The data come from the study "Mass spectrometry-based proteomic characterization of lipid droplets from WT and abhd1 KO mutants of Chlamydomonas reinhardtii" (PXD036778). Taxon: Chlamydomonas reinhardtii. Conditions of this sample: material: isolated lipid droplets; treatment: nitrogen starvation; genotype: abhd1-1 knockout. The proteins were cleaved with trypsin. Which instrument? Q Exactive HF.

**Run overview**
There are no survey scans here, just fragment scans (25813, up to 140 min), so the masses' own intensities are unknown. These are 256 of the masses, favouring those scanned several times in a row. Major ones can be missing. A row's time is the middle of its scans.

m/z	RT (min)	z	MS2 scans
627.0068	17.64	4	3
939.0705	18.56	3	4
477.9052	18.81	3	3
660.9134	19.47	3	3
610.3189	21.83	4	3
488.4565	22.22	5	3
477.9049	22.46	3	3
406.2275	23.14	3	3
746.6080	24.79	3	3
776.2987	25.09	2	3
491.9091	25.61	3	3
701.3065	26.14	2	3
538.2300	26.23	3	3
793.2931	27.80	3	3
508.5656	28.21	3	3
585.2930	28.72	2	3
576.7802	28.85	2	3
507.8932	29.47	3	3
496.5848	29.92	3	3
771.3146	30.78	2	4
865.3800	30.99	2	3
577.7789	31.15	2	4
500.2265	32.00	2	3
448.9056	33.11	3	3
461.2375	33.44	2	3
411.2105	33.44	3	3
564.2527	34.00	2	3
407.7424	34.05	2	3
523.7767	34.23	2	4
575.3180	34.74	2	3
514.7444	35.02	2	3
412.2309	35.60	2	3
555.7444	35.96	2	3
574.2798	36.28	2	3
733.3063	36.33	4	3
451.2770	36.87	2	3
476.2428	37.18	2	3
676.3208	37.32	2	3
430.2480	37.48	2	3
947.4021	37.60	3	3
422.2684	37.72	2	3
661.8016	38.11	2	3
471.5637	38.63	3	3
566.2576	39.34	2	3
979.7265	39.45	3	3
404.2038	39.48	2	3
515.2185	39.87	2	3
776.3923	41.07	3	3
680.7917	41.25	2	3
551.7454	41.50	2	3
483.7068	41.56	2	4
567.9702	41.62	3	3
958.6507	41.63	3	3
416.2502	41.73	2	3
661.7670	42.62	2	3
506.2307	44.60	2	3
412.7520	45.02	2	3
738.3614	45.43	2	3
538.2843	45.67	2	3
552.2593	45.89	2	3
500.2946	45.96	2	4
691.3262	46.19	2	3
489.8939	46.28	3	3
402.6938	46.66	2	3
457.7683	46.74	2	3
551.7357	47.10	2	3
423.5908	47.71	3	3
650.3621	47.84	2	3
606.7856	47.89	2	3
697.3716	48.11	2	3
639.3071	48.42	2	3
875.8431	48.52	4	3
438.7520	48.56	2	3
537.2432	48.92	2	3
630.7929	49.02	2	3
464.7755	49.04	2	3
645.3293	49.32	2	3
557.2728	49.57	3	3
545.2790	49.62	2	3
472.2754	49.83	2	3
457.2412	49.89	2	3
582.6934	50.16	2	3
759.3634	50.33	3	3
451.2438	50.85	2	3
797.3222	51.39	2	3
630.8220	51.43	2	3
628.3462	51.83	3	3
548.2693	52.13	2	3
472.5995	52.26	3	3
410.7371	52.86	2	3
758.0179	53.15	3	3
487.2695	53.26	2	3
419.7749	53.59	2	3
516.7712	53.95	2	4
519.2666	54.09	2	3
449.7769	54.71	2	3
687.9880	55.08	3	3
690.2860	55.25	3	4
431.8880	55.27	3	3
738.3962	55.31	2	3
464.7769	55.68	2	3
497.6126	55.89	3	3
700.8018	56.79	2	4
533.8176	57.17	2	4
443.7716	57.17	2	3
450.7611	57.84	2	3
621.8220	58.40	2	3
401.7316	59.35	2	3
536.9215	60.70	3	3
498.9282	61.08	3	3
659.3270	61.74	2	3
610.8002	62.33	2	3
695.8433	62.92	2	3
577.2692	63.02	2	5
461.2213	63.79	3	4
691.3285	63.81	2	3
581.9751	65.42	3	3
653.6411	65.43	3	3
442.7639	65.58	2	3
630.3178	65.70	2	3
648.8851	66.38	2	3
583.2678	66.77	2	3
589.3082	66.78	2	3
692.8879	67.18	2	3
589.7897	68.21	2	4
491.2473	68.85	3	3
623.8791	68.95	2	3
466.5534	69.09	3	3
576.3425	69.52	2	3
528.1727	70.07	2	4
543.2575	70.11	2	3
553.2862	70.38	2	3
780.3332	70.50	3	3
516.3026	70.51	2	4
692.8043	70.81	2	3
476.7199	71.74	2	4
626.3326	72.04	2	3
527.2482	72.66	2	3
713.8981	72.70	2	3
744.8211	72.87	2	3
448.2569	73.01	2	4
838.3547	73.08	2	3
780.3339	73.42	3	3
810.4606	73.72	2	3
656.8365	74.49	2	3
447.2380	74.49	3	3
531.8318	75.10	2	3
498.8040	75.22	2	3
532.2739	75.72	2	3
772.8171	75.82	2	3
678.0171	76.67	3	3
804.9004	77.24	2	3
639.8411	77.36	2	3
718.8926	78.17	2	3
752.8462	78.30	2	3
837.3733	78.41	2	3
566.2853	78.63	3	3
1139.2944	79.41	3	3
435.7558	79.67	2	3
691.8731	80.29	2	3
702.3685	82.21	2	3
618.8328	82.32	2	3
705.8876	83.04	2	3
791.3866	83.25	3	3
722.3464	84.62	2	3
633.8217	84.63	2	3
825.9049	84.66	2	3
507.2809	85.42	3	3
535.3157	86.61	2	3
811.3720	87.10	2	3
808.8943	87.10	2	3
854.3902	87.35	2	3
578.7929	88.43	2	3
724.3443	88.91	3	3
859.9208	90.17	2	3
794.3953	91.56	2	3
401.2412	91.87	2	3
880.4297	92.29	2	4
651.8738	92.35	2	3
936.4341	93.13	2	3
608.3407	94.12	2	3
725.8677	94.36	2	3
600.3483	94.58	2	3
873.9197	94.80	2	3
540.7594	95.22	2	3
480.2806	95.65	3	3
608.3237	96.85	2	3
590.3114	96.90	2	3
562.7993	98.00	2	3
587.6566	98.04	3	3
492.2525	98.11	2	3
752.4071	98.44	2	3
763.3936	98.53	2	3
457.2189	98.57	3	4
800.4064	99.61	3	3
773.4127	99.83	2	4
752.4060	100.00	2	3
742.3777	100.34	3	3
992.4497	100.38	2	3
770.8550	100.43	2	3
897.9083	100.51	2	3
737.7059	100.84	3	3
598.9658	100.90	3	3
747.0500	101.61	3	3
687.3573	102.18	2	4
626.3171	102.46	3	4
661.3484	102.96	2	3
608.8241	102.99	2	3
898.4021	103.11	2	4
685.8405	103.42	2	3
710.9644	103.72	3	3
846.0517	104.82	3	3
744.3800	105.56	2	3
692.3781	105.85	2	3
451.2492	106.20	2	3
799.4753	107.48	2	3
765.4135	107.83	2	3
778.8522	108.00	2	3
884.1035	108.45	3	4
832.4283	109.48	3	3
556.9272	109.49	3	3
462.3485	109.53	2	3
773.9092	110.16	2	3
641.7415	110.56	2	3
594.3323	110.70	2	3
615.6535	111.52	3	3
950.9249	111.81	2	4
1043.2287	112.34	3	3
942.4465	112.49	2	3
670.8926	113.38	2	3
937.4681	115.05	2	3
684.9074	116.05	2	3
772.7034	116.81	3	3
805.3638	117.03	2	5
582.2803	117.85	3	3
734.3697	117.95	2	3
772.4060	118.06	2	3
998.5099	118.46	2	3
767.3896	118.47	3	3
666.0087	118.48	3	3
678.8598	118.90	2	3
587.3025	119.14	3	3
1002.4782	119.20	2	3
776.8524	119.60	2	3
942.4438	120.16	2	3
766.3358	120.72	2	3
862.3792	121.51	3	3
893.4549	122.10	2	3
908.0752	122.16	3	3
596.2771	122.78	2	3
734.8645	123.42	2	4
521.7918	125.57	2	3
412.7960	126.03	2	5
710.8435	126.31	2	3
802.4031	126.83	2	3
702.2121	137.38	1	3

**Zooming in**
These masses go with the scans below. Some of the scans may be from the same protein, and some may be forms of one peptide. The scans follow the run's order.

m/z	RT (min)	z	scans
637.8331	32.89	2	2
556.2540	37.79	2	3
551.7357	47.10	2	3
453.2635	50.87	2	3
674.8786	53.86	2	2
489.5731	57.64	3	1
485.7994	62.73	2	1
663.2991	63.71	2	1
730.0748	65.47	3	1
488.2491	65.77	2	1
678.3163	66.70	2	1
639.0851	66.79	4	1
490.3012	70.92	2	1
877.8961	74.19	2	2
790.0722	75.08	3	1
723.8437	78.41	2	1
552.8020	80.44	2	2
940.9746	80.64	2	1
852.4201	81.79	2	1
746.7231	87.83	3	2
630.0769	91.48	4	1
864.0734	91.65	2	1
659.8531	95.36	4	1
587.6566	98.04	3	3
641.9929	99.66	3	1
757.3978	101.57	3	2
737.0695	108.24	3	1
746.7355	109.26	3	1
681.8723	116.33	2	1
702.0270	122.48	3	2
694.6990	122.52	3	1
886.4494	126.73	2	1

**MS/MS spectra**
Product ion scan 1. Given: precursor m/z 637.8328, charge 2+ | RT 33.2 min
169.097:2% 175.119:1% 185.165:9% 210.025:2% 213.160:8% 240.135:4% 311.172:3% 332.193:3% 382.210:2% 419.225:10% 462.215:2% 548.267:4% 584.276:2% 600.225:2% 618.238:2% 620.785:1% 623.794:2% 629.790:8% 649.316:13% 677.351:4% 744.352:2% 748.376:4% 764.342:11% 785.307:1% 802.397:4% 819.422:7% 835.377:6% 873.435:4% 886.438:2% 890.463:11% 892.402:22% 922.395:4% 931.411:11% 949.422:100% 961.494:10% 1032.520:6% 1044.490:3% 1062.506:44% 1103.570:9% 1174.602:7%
Interpretation: VLIGGADTESGQK (prob. 99%)
Protein: UDP-glucose 6-dehydrogenase (CHLRE_06g278185v5, A8J914)
What each peak is: 332.193 y3, 419.225 y4, 548.267 y5, 649.316 y6, 764.342 y7, 835.377 y8, 892.402 y9, 949.422 y10, 1062.506 y11, 213.160 b2, 931.411 y10-H2O, 1044.490 y11-H2O, 185.165 a2

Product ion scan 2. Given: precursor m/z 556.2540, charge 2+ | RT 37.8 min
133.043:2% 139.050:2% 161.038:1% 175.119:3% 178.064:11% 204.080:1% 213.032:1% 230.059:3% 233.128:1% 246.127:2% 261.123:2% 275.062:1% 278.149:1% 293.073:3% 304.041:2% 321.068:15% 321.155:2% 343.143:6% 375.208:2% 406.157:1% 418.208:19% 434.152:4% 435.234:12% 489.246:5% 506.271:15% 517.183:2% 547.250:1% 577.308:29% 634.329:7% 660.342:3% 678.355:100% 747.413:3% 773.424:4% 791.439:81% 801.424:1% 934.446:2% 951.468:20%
Interpretation: C(cam)C(cam)ITAAPYR (prob. 99%)
What each peak is: 175.119 y1, 435.234 y3, 506.271 y4, 577.308 y5, 678.355 y6, 791.439 y7, 951.468 y8, 321.068 b2, 434.152 b3, 321.155 y2-NH3, 418.208 y3-NH3, 489.246 y4-NH3, 660.342 y6-H2O, 773.424 y7-H2O, 934.446 y8-NH3, 133.043 a1, 293.073 a2, 406.157 a3, 547.250 prec-H2O 2+, 233.128 int PY-CO, 261.123 int PY

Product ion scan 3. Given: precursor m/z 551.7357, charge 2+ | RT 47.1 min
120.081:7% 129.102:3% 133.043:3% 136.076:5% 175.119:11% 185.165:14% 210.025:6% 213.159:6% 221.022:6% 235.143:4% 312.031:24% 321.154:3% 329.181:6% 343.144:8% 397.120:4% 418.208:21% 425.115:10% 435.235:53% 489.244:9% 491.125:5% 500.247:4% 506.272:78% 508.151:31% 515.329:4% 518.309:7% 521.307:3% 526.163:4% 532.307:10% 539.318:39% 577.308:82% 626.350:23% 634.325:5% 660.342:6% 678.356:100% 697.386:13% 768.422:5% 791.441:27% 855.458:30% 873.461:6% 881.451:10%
Relative to scan 2, this peptide measures about 9.04 Da lighter. The peaks in common include that scan's y1, y3, y4, y5, y6 and y7. Moved by the same mass: that scan's b2 to 312.031, b3 to 425.115.
Interpretation: C(triox)C(cam)ITAAPYR (prob. 90%)
What each peak is: 175.119 y1, 435.235 y3, 506.272 y4, 577.308 y5, 678.356 y6, 791.441 y7, 312.031 b2, 425.115 b3, 526.163 b4, 321.154 y2-NH3, 418.208 y3-NH3, 489.244 y4-NH3, 660.342 y6-H2O, 508.151 b4-H2O, 397.120 a3, 133.043 imm. C(cam), 136.076 imm. Y

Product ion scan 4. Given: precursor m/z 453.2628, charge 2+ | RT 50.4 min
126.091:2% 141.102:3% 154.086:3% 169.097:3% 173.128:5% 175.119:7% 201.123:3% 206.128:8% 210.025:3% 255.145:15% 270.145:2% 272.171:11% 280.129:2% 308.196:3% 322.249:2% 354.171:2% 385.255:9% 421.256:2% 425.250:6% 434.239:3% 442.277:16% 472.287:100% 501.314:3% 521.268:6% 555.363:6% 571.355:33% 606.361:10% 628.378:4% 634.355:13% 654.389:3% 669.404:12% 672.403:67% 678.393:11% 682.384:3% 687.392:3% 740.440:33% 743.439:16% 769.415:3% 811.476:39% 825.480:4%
Interpretation: no confident match

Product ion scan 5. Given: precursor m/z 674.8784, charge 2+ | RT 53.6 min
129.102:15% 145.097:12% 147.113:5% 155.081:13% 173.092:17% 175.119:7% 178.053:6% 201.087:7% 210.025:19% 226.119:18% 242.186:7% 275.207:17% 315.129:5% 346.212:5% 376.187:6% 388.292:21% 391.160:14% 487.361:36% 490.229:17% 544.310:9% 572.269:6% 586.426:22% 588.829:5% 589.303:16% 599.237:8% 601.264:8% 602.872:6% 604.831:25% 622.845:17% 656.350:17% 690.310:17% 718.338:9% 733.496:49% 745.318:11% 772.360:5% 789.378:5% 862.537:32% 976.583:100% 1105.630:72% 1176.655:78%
Interpretation: ATAENEFVVLKK (prob. 90%)
What each peak is: 147.113 y1, 275.207 y2, 388.292 y3, 487.361 y4, 586.426 y5, 733.496 y6, 862.537 y7, 976.583 y8, 1105.630 y9, 1176.655 y10, 588.829 y10 2+, 173.092 b2, 129.102 y1-H2O, 544.310 y9-H2O 2+, 155.081 b2-H2O, 226.119 b3-H2O, 599.237 b6-NH3, 745.318 b7-H2O, 145.097 a2, 201.087 int AE, 242.186 int LK, 315.129 int AEN, 346.212 int FVV, 376.187 int EFV, 391.160 int NEF, 490.229 int NEFV

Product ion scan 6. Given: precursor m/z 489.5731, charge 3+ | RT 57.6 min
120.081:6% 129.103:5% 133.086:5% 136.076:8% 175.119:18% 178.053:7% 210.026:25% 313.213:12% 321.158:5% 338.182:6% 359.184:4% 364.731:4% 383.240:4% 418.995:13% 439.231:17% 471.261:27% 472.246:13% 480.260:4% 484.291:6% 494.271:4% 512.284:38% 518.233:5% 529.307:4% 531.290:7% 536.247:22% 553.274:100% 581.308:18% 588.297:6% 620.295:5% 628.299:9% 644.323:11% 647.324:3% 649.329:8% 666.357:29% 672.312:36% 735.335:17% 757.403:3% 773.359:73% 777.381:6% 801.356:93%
Interpretation: (ac)-ARLEC(cam)EINTYR (prob. 90%)
What each peak is: 175.119 y1, 338.182 y2, 439.231 y3, 553.274 y4, 666.357 y5, 383.240 b3, 512.284 b4, 672.312 b5, 801.356 b6, 321.158 y2-NH3, 536.247 y4-NH3, 649.329 y5-NH3, 494.271 b4-H2O, 484.291 a4, 644.323 a5, 773.359 a6, 136.076 imm. Y

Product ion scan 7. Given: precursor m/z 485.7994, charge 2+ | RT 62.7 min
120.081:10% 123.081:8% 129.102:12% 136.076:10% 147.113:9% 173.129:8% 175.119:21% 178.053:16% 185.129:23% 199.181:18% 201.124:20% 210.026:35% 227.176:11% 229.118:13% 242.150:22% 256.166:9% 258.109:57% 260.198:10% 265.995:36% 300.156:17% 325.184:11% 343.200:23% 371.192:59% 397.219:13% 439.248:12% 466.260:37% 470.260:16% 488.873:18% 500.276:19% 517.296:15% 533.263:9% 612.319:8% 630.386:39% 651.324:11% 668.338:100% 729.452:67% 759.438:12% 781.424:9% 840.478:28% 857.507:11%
Interpretation: IQVIQELK (prob. 99%)
Protein: histidine kinase (CHLRE_02g074150v5, A0A2K3E007)
What each peak is: 147.113 y1, 260.198 y2, 517.296 y4, 630.386 y5, 729.452 y6, 857.507 y7, 242.150 b2, 129.102 y1-H2O, 500.276 y4-NH3, 840.478 y7-NH3, 371.192 int IQE, 470.260 int VIQE

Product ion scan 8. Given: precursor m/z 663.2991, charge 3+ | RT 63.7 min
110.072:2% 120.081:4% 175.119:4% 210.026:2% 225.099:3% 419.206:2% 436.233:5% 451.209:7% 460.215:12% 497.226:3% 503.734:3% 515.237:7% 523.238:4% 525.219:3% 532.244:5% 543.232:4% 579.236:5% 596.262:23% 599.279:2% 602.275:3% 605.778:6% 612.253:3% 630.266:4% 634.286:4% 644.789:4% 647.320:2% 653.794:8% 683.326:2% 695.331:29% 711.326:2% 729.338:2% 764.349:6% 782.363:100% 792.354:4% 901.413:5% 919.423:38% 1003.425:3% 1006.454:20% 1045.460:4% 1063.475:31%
Interpretation: WLEEYGFMPHSSDPHR (prob. 30%)
What each peak is: 175.119 y1, 1063.475 y9, 532.244 y9 2+, 605.778 y10 2+, 634.286 y11 2+, 901.413 y15 2+, 1045.460 y9-H2O, 523.238 y9-H2O 2+, 110.072 imm. H, 120.081 imm. F

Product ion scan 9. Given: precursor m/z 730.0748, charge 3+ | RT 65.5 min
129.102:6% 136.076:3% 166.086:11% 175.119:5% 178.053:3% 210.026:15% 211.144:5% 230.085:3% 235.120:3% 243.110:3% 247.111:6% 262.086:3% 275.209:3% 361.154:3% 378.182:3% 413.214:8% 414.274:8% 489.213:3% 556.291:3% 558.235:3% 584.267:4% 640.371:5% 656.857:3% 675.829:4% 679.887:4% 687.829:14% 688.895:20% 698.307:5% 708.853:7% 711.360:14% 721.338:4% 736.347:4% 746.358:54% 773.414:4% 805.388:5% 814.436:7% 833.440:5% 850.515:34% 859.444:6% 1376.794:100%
Interpretation: VM(ox)NQPLLPHSHAQFLALKK (prob. 90%)
Protein: Phospholipid/glycerol acyltransferase domain-containing protein (CHLRE_05g248150v5, A0A2K3DS05)
What each peak is: 275.209 y2, 640.371 y11 2+, 1376.794 y12, 688.895 y12 2+, 850.515 y15 2+, 247.111 b2, 361.154 b3, 489.213 b4, 129.102 y1-H2O, 679.887 y12-H2O 2+, 211.144 int PL, 235.120 int PH, 243.110 int NQ, 262.086 int M(ox)N

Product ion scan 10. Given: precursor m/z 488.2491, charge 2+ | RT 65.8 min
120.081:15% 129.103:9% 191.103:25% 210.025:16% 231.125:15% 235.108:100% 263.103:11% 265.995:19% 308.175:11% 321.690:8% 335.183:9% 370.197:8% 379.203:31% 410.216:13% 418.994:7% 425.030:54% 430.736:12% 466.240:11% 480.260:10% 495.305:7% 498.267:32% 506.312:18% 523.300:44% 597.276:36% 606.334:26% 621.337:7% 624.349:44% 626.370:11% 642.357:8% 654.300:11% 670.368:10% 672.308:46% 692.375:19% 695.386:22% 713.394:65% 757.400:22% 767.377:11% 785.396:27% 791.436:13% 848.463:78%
Interpretation: DFSKHGLTA (prob. 99%)
Protein: Phospholipid/glycerol acyltransferase domain-containing protein (CHLRE_05g248150v5, A0A2K3DS05)
What each peak is: 191.103 y2, 498.267 y5, 713.394 y7, 430.736 y8 2+, 263.103 b2, 672.308 b6, 785.396 b7, 480.260 y5-H2O, 695.386 y7-H2O, 597.276 b5-H2O, 654.300 b6-H2O, 767.377 b7-H2O, 235.108 a2, 757.400 a7, 308.175 int HGL, 410.216 int SKHG, 120.081 imm. F

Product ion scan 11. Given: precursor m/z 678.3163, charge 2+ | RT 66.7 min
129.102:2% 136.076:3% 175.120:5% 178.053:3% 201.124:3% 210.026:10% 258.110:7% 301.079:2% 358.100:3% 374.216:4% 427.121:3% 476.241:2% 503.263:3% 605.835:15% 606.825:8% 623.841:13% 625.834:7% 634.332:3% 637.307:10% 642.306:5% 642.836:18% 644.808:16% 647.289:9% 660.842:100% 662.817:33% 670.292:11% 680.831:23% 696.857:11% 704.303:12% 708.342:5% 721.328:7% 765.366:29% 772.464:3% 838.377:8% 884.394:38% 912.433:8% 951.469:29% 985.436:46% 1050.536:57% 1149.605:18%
Interpretation: AADLTYW(diox)EGAAR (prob. 90%)
Protein: UDP-glucose 6-dehydrogenase (CHLRE_06g278185v5, A8J914)
What each peak is: 175.120 y1, 374.216 y4, 503.263 y5, 721.328 y6, 884.394 y7, 985.436 y8, 258.110 b3, 704.303 y6-NH3, 136.076 imm. Y

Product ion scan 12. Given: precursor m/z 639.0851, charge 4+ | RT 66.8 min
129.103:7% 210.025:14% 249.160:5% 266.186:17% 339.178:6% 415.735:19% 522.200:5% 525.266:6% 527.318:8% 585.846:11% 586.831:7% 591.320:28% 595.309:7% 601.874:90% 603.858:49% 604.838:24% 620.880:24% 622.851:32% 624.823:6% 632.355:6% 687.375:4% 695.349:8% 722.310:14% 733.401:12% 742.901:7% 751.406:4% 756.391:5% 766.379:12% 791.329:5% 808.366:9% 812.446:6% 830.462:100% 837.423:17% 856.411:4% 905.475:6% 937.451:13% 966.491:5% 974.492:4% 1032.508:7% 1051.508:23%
Interpretation: GKITPEINAHLAQQM(ox)SNLPVM(ox)TK (prob. 60%)
Protein: ATP synthase subunit alpha (atpA, Q96550), if the peptide is right
What each peak is: 591.320 y5, 905.475 y8, 249.160 b5 2+, 687.375 b13 2+, 751.406 b14 2+, 129.103 y1-H2O, 527.318 y5-CH4SO, 742.901 b14-NH3 2+

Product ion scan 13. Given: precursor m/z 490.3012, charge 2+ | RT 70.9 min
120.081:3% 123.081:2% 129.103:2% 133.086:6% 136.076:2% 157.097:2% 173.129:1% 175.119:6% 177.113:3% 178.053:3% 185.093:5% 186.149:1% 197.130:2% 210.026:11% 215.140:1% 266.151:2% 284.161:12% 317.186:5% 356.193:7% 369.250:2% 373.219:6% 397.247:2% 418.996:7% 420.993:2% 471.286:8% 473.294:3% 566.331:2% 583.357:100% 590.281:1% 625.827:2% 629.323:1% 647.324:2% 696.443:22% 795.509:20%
Interpretation: SPVIPLPTR (prob. 99%)
Protein: Uncharacterized protein (CHLRE_03g213425v5, A8JBX5)
What each peak is: 175.119 y1, 373.219 y3, 583.357 y5, 696.443 y6, 795.509 y7, 185.093 b2, 284.161 b3, 397.247 b4, 356.193 y3-NH3, 566.331 y5-NH3, 266.151 b3-H2O, 157.097 a2, 369.250 a4, 197.130 int PV

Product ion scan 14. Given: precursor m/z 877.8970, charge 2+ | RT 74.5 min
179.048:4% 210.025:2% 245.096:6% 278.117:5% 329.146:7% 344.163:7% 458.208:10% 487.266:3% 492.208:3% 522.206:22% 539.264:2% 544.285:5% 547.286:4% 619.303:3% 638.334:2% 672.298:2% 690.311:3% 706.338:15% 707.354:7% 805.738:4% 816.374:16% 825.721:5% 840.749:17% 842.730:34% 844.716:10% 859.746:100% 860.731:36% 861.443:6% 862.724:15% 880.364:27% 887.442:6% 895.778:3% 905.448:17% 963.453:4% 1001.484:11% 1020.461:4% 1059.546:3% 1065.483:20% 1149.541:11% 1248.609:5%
Interpretation: VNDPTYGKPGGFPM(ox)VC(cam) (prob. 90%)
Protein: Phospholipid/glycerol acyltransferase domain-containing protein (CHLRE_05g248150v5, A0A2K3DS05)
What each peak is: 179.048 y1, 278.117 y2, 522.206 y4, 880.364 y8, 1065.483 y10, 329.146 b3, 690.311 b6, 458.208 y4-CH4SO, 816.374 y8-CH4SO, 1001.484 y10-CH4SO, 672.298 b6-H2O

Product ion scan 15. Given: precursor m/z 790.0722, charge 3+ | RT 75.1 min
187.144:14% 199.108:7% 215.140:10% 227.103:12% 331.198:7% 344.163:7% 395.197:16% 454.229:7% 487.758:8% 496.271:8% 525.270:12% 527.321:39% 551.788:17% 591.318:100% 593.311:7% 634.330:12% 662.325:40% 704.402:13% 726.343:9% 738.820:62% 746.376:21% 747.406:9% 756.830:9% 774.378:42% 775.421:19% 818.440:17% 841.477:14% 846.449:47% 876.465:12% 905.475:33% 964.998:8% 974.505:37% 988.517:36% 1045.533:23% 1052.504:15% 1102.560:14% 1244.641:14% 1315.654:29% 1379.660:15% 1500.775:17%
Interpretation: ITPEINAHLAQQM(ox)SNLPVM(ox)TK (prob. 90%)
Protein: ATP synthase subunit alpha (atpA, Q96550)
What each peak is: 395.197 y3, 591.318 y5, 704.402 y6, 818.440 y7, 905.475 y8, 1052.504 y9, 1379.660 y12, 215.140 b2, 876.465 b8, 331.198 y3-CH4SO, 527.321 y5-CH4SO, 841.477 y8-CH4SO, 988.517 y9-CH4SO, 1102.560 b20-H2O 2+, 187.144 a2, 344.163 int PVM(ox), 454.229 int PEIN, 525.270 int PEINA, 662.325 int PEINAH

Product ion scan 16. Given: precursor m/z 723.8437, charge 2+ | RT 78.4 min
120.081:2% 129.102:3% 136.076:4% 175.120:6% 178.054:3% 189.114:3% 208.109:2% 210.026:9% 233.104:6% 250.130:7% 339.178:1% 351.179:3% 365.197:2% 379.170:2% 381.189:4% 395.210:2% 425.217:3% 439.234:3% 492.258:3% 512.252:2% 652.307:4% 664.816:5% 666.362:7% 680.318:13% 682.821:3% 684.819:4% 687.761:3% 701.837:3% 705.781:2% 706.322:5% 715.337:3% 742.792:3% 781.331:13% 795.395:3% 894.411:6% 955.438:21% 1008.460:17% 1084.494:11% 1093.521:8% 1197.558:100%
Interpretation: unknown

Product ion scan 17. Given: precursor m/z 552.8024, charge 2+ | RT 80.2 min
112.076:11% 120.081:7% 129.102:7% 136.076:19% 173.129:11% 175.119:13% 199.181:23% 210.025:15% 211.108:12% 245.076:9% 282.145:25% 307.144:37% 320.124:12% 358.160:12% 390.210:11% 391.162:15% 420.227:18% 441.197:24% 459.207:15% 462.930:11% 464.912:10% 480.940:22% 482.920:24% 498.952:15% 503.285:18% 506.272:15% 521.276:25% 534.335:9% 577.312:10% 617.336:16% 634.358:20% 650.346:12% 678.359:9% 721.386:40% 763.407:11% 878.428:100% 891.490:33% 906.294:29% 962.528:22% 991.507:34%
Interpretation: ILDELTLC(cam)K (prob. 99%)
What each peak is: 307.144 y2, 420.227 y3, 521.276 y4, 634.358 y5, 763.407 y6, 878.428 y7, 991.507 y8, 129.102 y1-H2O, 617.336 y5-NH3, 199.181 a2, 358.160 int LDE, 459.207 int DELT

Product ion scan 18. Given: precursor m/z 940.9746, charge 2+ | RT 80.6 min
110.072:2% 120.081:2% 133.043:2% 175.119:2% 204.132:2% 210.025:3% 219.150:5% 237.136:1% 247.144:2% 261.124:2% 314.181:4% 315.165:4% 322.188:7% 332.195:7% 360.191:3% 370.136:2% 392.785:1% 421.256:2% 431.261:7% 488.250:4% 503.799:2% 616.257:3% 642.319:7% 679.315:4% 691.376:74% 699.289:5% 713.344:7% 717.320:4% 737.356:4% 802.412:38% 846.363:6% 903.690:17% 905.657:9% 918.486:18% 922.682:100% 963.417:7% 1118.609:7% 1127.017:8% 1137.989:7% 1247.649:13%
Interpretation: VFGGGSEETVVQPYVQGK (prob. 90%)
Protein: J domain-containing protein (CHLRE_16g657850v5, A0A2K3CTB2)
What each peak is: 204.132 y2, 332.195 y3, 431.261 y4, 691.376 y6, 918.486 y8, 1118.609 y10, 1247.649 y11, 247.144 b2, 963.417 b10, 314.181 y3-H2O, 315.165 y3-NH3, 802.412 y7-NH3, 616.257 b7-H2O, 846.363 b9-H2O, 219.150 a2, 261.124 int PY, 360.191 int PYV, 488.250 int VQPY, 120.081 imm. F

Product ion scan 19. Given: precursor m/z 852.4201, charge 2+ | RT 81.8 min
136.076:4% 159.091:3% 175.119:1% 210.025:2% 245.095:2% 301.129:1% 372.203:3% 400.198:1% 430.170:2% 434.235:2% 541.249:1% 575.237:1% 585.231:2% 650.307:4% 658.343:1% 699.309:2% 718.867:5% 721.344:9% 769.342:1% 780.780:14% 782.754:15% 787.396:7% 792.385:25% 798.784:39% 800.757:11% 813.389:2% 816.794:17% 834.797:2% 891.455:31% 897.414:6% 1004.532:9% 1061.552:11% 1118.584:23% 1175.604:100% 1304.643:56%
Interpretation: VGGWEGGGIVAASEATSR (prob. 99%)
Protein: histidine kinase (CHLRE_02g074150v5, A0A2K3E007)
What each peak is: 175.119 y1, 434.235 y4, 650.307 y6, 721.344 y7, 792.385 y8, 891.455 y9, 1004.532 y10, 1061.552 y11, 1118.584 y12, 1175.604 y13, 1304.643 y14, 400.198 b4, 813.389 b9, 372.203 a4, 301.129 int GGW, 430.170 int GGWE, 159.091 imm. W

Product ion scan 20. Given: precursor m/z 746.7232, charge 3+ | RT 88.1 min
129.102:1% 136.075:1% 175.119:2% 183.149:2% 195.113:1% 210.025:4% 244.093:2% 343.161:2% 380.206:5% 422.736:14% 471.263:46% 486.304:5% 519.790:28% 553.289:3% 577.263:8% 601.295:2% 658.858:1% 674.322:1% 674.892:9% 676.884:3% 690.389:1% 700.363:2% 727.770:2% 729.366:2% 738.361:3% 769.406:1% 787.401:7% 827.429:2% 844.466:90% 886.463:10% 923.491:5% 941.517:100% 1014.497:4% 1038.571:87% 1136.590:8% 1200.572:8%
Interpretation: SVKDM(ox)PIVQDAPPPGGFPTIR (prob. 99%)
Protein: NADH dehydrogenase [ubiquinone] 1 alpha subcomplex subunit 13 (CHLRE_16g664600v5, Q6UP32)
What each peak is: 175.119 y1, 486.304 y4, 690.389 y6, 844.466 y8, 422.736 y8 2+, 941.517 y9, 471.263 y9 2+, 1038.571 y10, 519.790 y10 2+, 577.263 b5, 674.322 b6, 787.401 b7, 886.463 b8, 827.429 y8-NH3, 1136.590 b11-CH4SO, 195.113 int PP, 244.093 int QD, 343.161 int VQD

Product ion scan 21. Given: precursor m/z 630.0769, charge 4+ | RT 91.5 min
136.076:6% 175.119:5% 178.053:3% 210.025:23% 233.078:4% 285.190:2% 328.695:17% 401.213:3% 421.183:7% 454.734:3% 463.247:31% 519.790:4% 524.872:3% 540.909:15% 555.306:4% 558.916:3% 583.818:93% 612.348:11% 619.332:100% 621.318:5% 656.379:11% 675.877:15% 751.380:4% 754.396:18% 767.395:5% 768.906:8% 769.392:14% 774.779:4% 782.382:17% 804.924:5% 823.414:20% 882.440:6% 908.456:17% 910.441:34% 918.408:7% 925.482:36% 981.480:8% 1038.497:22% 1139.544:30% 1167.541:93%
Interpretation: FRDTVYQAGEIAGAIPGDVRPER (prob. 99%)
Protein: histidine kinase (CHLRE_02g074150v5, A0A2K3E007)
What each peak is: 175.119 y1, 401.213 y3, 656.379 y5, 328.695 y5 2+, 925.482 y8, 463.247 y8 2+, 519.790 y9 2+, 555.306 y10 2+, 583.818 y11 2+, 675.877 y13 2+, 768.906 y15 2+, 782.382 b6, 910.441 b7, 981.480 b8, 1038.497 b9, 1167.541 b10, 908.456 y8-NH3, 454.734 y8-NH3 2+, 882.440 a7, 1139.544 a10, 136.076 imm. Y

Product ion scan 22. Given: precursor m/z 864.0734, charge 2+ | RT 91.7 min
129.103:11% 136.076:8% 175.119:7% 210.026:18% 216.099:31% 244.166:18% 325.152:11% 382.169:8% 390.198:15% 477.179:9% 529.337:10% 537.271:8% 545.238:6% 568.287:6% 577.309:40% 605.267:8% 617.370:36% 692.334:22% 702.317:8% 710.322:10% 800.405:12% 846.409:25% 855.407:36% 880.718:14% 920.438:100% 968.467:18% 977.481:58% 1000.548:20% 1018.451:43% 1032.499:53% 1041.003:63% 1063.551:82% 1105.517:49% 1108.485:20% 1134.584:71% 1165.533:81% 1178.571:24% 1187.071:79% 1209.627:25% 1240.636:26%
Interpretation: not identified

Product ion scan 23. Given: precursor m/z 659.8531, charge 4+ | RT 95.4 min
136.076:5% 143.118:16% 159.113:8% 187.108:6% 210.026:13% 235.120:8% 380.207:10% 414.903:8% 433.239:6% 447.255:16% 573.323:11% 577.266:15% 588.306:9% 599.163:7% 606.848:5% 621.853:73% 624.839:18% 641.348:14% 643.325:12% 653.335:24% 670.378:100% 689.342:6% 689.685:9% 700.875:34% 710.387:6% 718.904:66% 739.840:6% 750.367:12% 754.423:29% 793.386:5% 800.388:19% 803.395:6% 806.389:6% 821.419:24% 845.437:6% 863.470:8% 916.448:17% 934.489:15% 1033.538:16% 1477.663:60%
Compared with scan 20, the neutral mass is about 398.24 Da heavier. Recurring here: that scan's b5. Shifted by that mass, divided by the ion's charge: scan 20's y8 2+ to 621.853 (y11 2+ here), y9 2+ to 670.378 (y12 2+ here), y10 2+ to 718.904 (y13 2+ here).
Interpretation: SVKDM(ox)PIVQDAPPPGGFPTIRIER (prob. 90%)
Protein: NADH dehydrogenase [ubiquinone] 1 alpha subcomplex subunit 13 (CHLRE_16g664600v5, Q6UP32)
What each peak is: 573.323 y10 2+, 621.853 y11 2+, 414.903 y11 3+, 670.378 y12 2+, 447.255 y12 3+, 718.904 y13 2+, 754.423 y14 2+, 187.108 b2, 577.266 b5, 803.395 b16 2+, 710.387 y13-NH3 2+, 689.342 b13-NH3 2+, 916.448 b18-H2O 2+, 159.113 a2

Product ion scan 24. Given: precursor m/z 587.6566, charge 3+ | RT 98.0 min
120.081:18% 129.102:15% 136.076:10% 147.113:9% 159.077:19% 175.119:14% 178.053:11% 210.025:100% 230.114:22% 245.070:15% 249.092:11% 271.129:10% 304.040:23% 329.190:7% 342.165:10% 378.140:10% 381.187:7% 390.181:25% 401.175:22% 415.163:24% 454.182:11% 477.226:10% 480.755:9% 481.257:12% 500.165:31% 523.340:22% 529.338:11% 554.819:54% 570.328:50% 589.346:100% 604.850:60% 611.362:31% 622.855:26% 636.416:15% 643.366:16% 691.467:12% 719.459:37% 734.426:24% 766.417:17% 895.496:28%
Interpretation: TGAFVLGRPVLPVC(cam)M(ox)K (prob. 90%)
Protein: Phospholipid/glycerol acyltransferase domain-containing protein (CHLRE_05g248150v5, A0A2K3DS05)
What each peak is: 147.113 y1, 454.182 y3, 643.366 y11 2+, 766.417 y13 2+, 159.077 b2, 230.114 b3, 589.346 b6, 604.850 b12 2+, 129.102 y1-H2O, 390.181 y3-CH4SO, 611.362 y11-CH4SO 2+, 734.426 y13-CH4SO 2+, 120.081 imm. F

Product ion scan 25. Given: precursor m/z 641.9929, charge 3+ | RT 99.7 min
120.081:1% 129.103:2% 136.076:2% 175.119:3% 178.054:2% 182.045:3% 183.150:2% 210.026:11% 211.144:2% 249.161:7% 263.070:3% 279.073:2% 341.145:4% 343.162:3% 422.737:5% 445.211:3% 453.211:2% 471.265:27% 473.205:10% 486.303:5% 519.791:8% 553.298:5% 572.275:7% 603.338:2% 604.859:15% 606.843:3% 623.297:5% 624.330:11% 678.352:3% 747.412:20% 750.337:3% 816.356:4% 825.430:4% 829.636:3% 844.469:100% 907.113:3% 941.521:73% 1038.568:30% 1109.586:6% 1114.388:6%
Compared with scan 20, this peptide measures about 314.19 Da lighter. Shared peaks include that scan's y1, y4, y8, y8 2+, y9, y9 2+, y10 and y10 2+. Shifted by that mass: scan 20's b5 to 263.070 (b2 here), b7 to 473.205 (b4 here), b8 to 572.275 (b5 here).
Interpretation: DM(ox)PIVQDAPPPGGFPTIR (prob. 99%)
Protein: NADH dehydrogenase [ubiquinone] 1 alpha subcomplex subunit 13 (CHLRE_16g664600v5, Q6UP32)
What each peak is: 175.119 y1, 486.303 y4, 747.412 y7, 844.469 y8, 422.737 y8 2+, 941.521 y9, 471.265 y9 2+, 1038.568 y10, 519.791 y10 2+, 263.070 b2, 473.205 b4, 572.275 b5, 445.211 a4, 183.150 int PI-CO, 211.144 int PI, 343.162 int VQD, 553.298 int PIVQD, 120.081 imm. F

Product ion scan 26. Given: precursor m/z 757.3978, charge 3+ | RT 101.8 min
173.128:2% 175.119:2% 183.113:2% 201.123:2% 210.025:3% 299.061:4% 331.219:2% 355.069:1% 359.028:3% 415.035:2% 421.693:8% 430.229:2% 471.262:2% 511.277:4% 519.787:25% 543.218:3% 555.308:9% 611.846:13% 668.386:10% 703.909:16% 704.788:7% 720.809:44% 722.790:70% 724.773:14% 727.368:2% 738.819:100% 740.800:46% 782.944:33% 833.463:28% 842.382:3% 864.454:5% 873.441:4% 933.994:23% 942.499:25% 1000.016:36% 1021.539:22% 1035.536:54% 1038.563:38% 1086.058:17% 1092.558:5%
Interpretation: VTADW(diox)TGTAILAPPGVVEERR (prob. 90%)
Protein: Phospholipid/glycerol acyltransferase domain-containing protein (CHLRE_05g248150v5, A0A2K3DS05)
What each peak is: 175.119 y1, 331.219 y2, 471.262 y8 2+, 1038.563 y9, 519.787 y9 2+, 555.308 y10 2+, 611.846 y11 2+, 668.386 y12 2+, 703.909 y13 2+, 782.944 y15 2+, 833.463 y16 2+, 942.499 y17 2+, 1000.016 y18 2+, 1035.536 y19 2+, 1086.058 y20 2+, 201.123 b2, 1021.539 y9-NH3, 511.277 y9-NH3 2+, 933.994 y17-NH3 2+, 183.113 b2-H2O, 173.128 a2

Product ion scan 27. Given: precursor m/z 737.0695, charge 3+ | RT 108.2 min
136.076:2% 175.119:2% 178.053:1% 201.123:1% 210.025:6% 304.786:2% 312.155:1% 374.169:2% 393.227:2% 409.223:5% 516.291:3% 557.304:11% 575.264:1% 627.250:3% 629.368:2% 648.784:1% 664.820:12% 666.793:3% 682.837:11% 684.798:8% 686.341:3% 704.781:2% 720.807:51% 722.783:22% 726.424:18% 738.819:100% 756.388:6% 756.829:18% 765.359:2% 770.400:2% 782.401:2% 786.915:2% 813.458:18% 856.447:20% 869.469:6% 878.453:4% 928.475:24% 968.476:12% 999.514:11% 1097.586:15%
Interpretation: VLDKEGNLVELADSPLAGNVR (prob. 90%)
Protein: Protein kinase domain-containing protein (CHLRE_12g507750v5, A0A2K3D2U5)
What each peak is: 175.119 y1, 516.291 y5, 629.368 y6, 726.424 y7, 813.458 y8, 928.475 y9, 999.514 y10, 756.388 b7, 869.469 b8, 1097.586 b10, 782.401 b15-NH3 2+

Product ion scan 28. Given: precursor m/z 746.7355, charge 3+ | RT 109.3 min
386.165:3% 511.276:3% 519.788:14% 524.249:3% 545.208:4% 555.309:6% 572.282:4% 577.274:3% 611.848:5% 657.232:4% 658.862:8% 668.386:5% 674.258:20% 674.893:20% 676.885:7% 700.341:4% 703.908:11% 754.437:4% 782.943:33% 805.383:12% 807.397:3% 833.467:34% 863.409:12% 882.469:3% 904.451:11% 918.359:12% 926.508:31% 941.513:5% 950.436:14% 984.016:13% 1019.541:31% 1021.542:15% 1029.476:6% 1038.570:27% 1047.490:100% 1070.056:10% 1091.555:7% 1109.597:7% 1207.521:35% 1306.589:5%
Compared with scan 26, the neutral mass is about 31.99 Da lighter. The peaks in common include scan 26's y9, y9 2+, y10 2+, y11 2+, y12 2+, y13 2+, y15 2+ and y16 2+. Moved by the same mass, divided by the ion's charge: scan 26's y17 2+ to 926.508, y18 2+ to 984.016, y19 2+ to 1019.541, y20 2+ to 1070.056.
Interpretation: VTADWTGTAILAPPGVVEERR (prob. 99%)
Protein: Phospholipid/glycerol acyltransferase domain-containing protein (CHLRE_05g248150v5, A0A2K3DS05)
What each peak is: 941.513 y8, 1038.570 y9, 519.788 y9 2+, 1109.597 y10, 555.309 y10 2+, 611.848 y11 2+, 668.386 y12 2+, 703.908 y13 2+, 754.437 y14 2+, 782.943 y15 2+, 833.467 y16 2+, 926.508 y17 2+, 984.016 y18 2+, 1019.541 y19 2+, 1070.056 y20 2+, 572.282 y4-NH3, 1021.542 y9-NH3, 511.276 y9-NH3 2+

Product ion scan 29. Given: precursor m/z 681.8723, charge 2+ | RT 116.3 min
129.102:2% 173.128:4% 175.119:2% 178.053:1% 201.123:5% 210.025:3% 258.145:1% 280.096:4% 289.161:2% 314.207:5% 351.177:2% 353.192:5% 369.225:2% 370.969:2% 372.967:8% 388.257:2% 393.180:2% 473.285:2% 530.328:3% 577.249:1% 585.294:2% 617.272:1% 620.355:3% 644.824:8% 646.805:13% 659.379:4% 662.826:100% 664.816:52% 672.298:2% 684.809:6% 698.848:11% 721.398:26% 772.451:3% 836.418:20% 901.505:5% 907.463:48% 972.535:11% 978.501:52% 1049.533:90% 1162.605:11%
Interpretation: SLIAAADTFALGGR (prob. 99%)
Protein: histidine kinase (CHLRE_02g074150v5, A0A2K3E007)
What each peak is: 175.119 y1, 289.161 y3, 473.285 y5, 620.355 y6, 721.398 y7, 836.418 y8, 907.463 y9, 978.501 y10, 1049.533 y11, 1162.605 y12, 201.123 b2, 314.207 b3, 173.128 a2

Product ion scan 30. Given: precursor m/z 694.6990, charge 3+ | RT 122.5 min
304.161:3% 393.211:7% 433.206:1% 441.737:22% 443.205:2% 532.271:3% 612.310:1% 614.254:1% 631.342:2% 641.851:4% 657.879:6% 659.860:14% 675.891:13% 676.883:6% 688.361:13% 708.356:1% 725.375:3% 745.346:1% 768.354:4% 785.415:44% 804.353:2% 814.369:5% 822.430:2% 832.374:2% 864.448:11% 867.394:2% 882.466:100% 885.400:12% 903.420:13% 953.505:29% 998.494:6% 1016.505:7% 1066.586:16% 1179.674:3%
Compared with scan 28, this peptide measures about 156.11 Da lighter. Moved by the same mass, divided by the ion's charge: scan 28's y8 to 785.415 (y7 here), y9 to 882.466 (y8 here), y9 2+ to 441.737 (y8 2+ here), y10 to 953.505 (y9 here).
Interpretation: VTADWTGTAILAPPGVVEER (prob. 99%)
Protein: Phospholipid/glycerol acyltransferase domain-containing protein (CHLRE_05g248150v5, A0A2K3DS05)
What each peak is: 304.161 y2, 433.206 y3, 532.271 y4, 631.342 y5, 688.361 y6, 785.415 y7, 393.211 y7 2+, 882.466 y8, 441.737 y8 2+, 953.505 y9, 1066.586 y10, 1179.674 y11, 903.420 b9, 1016.505 b10, 814.369 b8-H2O, 998.494 b10-H2O

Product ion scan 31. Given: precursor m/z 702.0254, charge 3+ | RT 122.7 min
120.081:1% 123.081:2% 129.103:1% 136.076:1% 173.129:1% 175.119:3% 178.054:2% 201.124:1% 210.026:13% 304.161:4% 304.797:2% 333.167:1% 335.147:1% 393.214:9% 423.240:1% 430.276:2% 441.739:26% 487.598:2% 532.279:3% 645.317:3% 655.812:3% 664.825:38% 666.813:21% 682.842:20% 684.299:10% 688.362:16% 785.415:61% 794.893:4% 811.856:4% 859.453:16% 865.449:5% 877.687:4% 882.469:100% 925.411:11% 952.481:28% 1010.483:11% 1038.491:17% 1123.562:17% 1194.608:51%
Interpretation: VTADWTGTAILAPPGVVEER with a sodium ion in place of a proton (+21.982 Da); the site is not settled (prob. 40%)
Protein: Phospholipid/glycerol acyltransferase domain-containing protein (CHLRE_05g248150v5, A0A2K3DS05), if the peptide is right
What each peak is: 175.119 y1, 304.161 y2, 532.279 y4, 688.362 y6, 785.415 y7, 393.214 y7 2+, 882.469 y8, 441.739 y8 2+, 952.481 y18 2+, 201.124 b2, 925.411 b9, 1038.491 b10, 865.449 y8-NH3, 173.129 a2

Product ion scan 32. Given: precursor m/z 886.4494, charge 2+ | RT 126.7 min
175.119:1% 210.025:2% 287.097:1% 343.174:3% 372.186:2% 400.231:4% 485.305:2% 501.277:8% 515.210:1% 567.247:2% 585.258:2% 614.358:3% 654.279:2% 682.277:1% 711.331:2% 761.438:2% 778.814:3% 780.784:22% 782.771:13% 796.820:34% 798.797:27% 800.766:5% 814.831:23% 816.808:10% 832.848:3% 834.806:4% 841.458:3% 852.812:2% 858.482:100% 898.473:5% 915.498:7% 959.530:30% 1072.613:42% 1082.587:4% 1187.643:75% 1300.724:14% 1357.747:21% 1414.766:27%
Interpretation: GGAN(deam)GGGLDLTPFLTGPAR (prob. 90%)
Protein: histidine kinase (CHLRE_02g074150v5, A0A2K3E007)
What each peak is: 175.119 y1, 400.231 y4, 501.277 y5, 614.358 y6, 858.482 y8, 959.530 y9, 1072.613 y10, 1187.643 y11, 1300.724 y12, 1357.747 y13, 1414.766 y14, 585.258 b8, 841.458 y8-NH3, 567.247 b8-H2O, 682.277 b9-H2O, 287.097 int N(deam)GGG

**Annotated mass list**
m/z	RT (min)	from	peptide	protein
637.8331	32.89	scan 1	VLIGGADTESGQK	UDP-glucose 6-dehydrogenase (A8J914)
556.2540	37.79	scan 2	C(cam)C(cam)ITAAPYR	-
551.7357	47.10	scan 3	C(triox)C(cam)ITAAPYR	-
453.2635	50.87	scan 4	unassigned	-
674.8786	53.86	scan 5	ATAENEFVVLKK	-
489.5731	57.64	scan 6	(ac)-ARLEC(cam)EINTYR	-
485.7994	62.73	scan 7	IQVIQELK	histidine kinase (A0A2K3E007)
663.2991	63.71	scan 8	WLEEYGFMPHSSDPHR (only a guess)	-
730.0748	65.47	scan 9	VM(ox)NQPLLPHSHAQFLALKK	Phospholipid/glycerol acyltransferase domain-containing protein (A0A2K3DS05)
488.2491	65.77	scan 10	DFSKHGLTA	Phospholipid/glycerol acyltransferase domain-containing protein (A0A2K3DS05)
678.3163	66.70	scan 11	AADLTYW(diox)EGAAR	UDP-glucose 6-dehydrogenase (A8J914)
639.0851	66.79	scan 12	GKITPEINAHLAQQM(ox)SNLPVM(ox)TK (uncertain)	atpA, if the peptide is right
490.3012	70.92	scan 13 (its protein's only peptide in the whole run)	SPVIPLPTR	Uncharacterized protein (A8JBX5) (rests on one peptide)
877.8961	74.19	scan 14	VNDPTYGKPGGFPM(ox)VC(cam)	Phospholipid/glycerol acyltransferase domain-containing protein (A0A2K3DS05)
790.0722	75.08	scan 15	ITPEINAHLAQQM(ox)SNLPVM(ox)TK	atpA
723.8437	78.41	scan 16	unassigned	-
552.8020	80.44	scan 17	ILDELTLC(cam)K	-
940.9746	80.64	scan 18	VFGGGSEETVVQPYVQGK	J domain-containing protein (A0A2K3CTB2)
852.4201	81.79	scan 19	VGGWEGGGIVAASEATSR	histidine kinase (A0A2K3E007)
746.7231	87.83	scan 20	SVKDM(ox)PIVQDAPPPGGFPTIR	NADH dehydrogenase [ubiquinone] 1 alpha subcomplex subunit 13 (Q6UP32)
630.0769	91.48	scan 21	FRDTVYQAGEIAGAIPGDVRPER	histidine kinase (A0A2K3E007)
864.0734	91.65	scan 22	unassigned	-
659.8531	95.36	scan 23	SVKDM(ox)PIVQDAPPPGGFPTIRIER	NADH dehydrogenase [ubiquinone] 1 alpha subcomplex subunit 13 (Q6UP32)
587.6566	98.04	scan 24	TGAFVLGRPVLPVC(cam)M(ox)K	Phospholipid/glycerol acyltransferase domain-containing protein (A0A2K3DS05)
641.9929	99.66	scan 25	DM(ox)PIVQDAPPPGGFPTIR	NADH dehydrogenase [ubiquinone] 1 alpha subcomplex subunit 13 (Q6UP32)
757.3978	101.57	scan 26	VTADW(diox)TGTAILAPPGVVEERR	Phospholipid/glycerol acyltransferase domain-containing protein (A0A2K3DS05)
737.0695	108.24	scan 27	VLDKEGNLVELADSPLAGNVR	Protein kinase domain-containing protein (A0A2K3D2U5)
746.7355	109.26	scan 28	VTADWTGTAILAPPGVVEERR	Phospholipid/glycerol acyltransferase domain-containing protein (A0A2K3DS05)
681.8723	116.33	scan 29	SLIAAADTFALGGR	histidine kinase (A0A2K3E007)
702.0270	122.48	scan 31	VTADWTGTAILAPPGVVEER plus a sodium ion in place of a proton (+21.982 Da), site not determined (only a guess)	Phospholipid/glycerol acyltransferase domain-containing protein (A0A2K3DS05), if the peptide is right
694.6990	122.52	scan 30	VTADWTGTAILAPPGVVEER	Phospholipid/glycerol acyltransferase domain-containing protein (A0A2K3DS05)
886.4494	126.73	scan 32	GGAN(deam)GGGLDLTPFLTGPAR	histidine kinase (A0A2K3E007)

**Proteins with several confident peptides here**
- Scans 1 and 11: 2 peptides of UDP-glucose 6-dehydrogenase (CHLRE_06g278185v5, A8J914). These scans cover residues 99-110 and 175-187 of its 478 residues.
- Scans 7, 19, 21, 29 and 32: 5 peptides of histidine kinase (CHLRE_02g074150v5, A0A2K3E007). These scans cover residues 316-323, 901-923, 928-946, 1047-1060 and 1144-1161 of its 1501 residues.
- Scans 9, 10, 14, 24, 26, 28 and 30: 6 peptides of Phospholipid/glycerol acyltransferase domain-containing protein (CHLRE_05g248150v5, A0A2K3DS05). These scans cover residues 207-222, 240-255, 318-336, 339-359 and 362-370 of its 370 residues. Scan 31 may belong here too.
- Scans 20, 23 and 25: 3 peptides of NADH dehydrogenase [ubiquinone] 1 alpha subcomplex subunit 13 (CHLRE_16g664600v5, Q6UP32). These scans cover residues 14-37 of its 142 residues.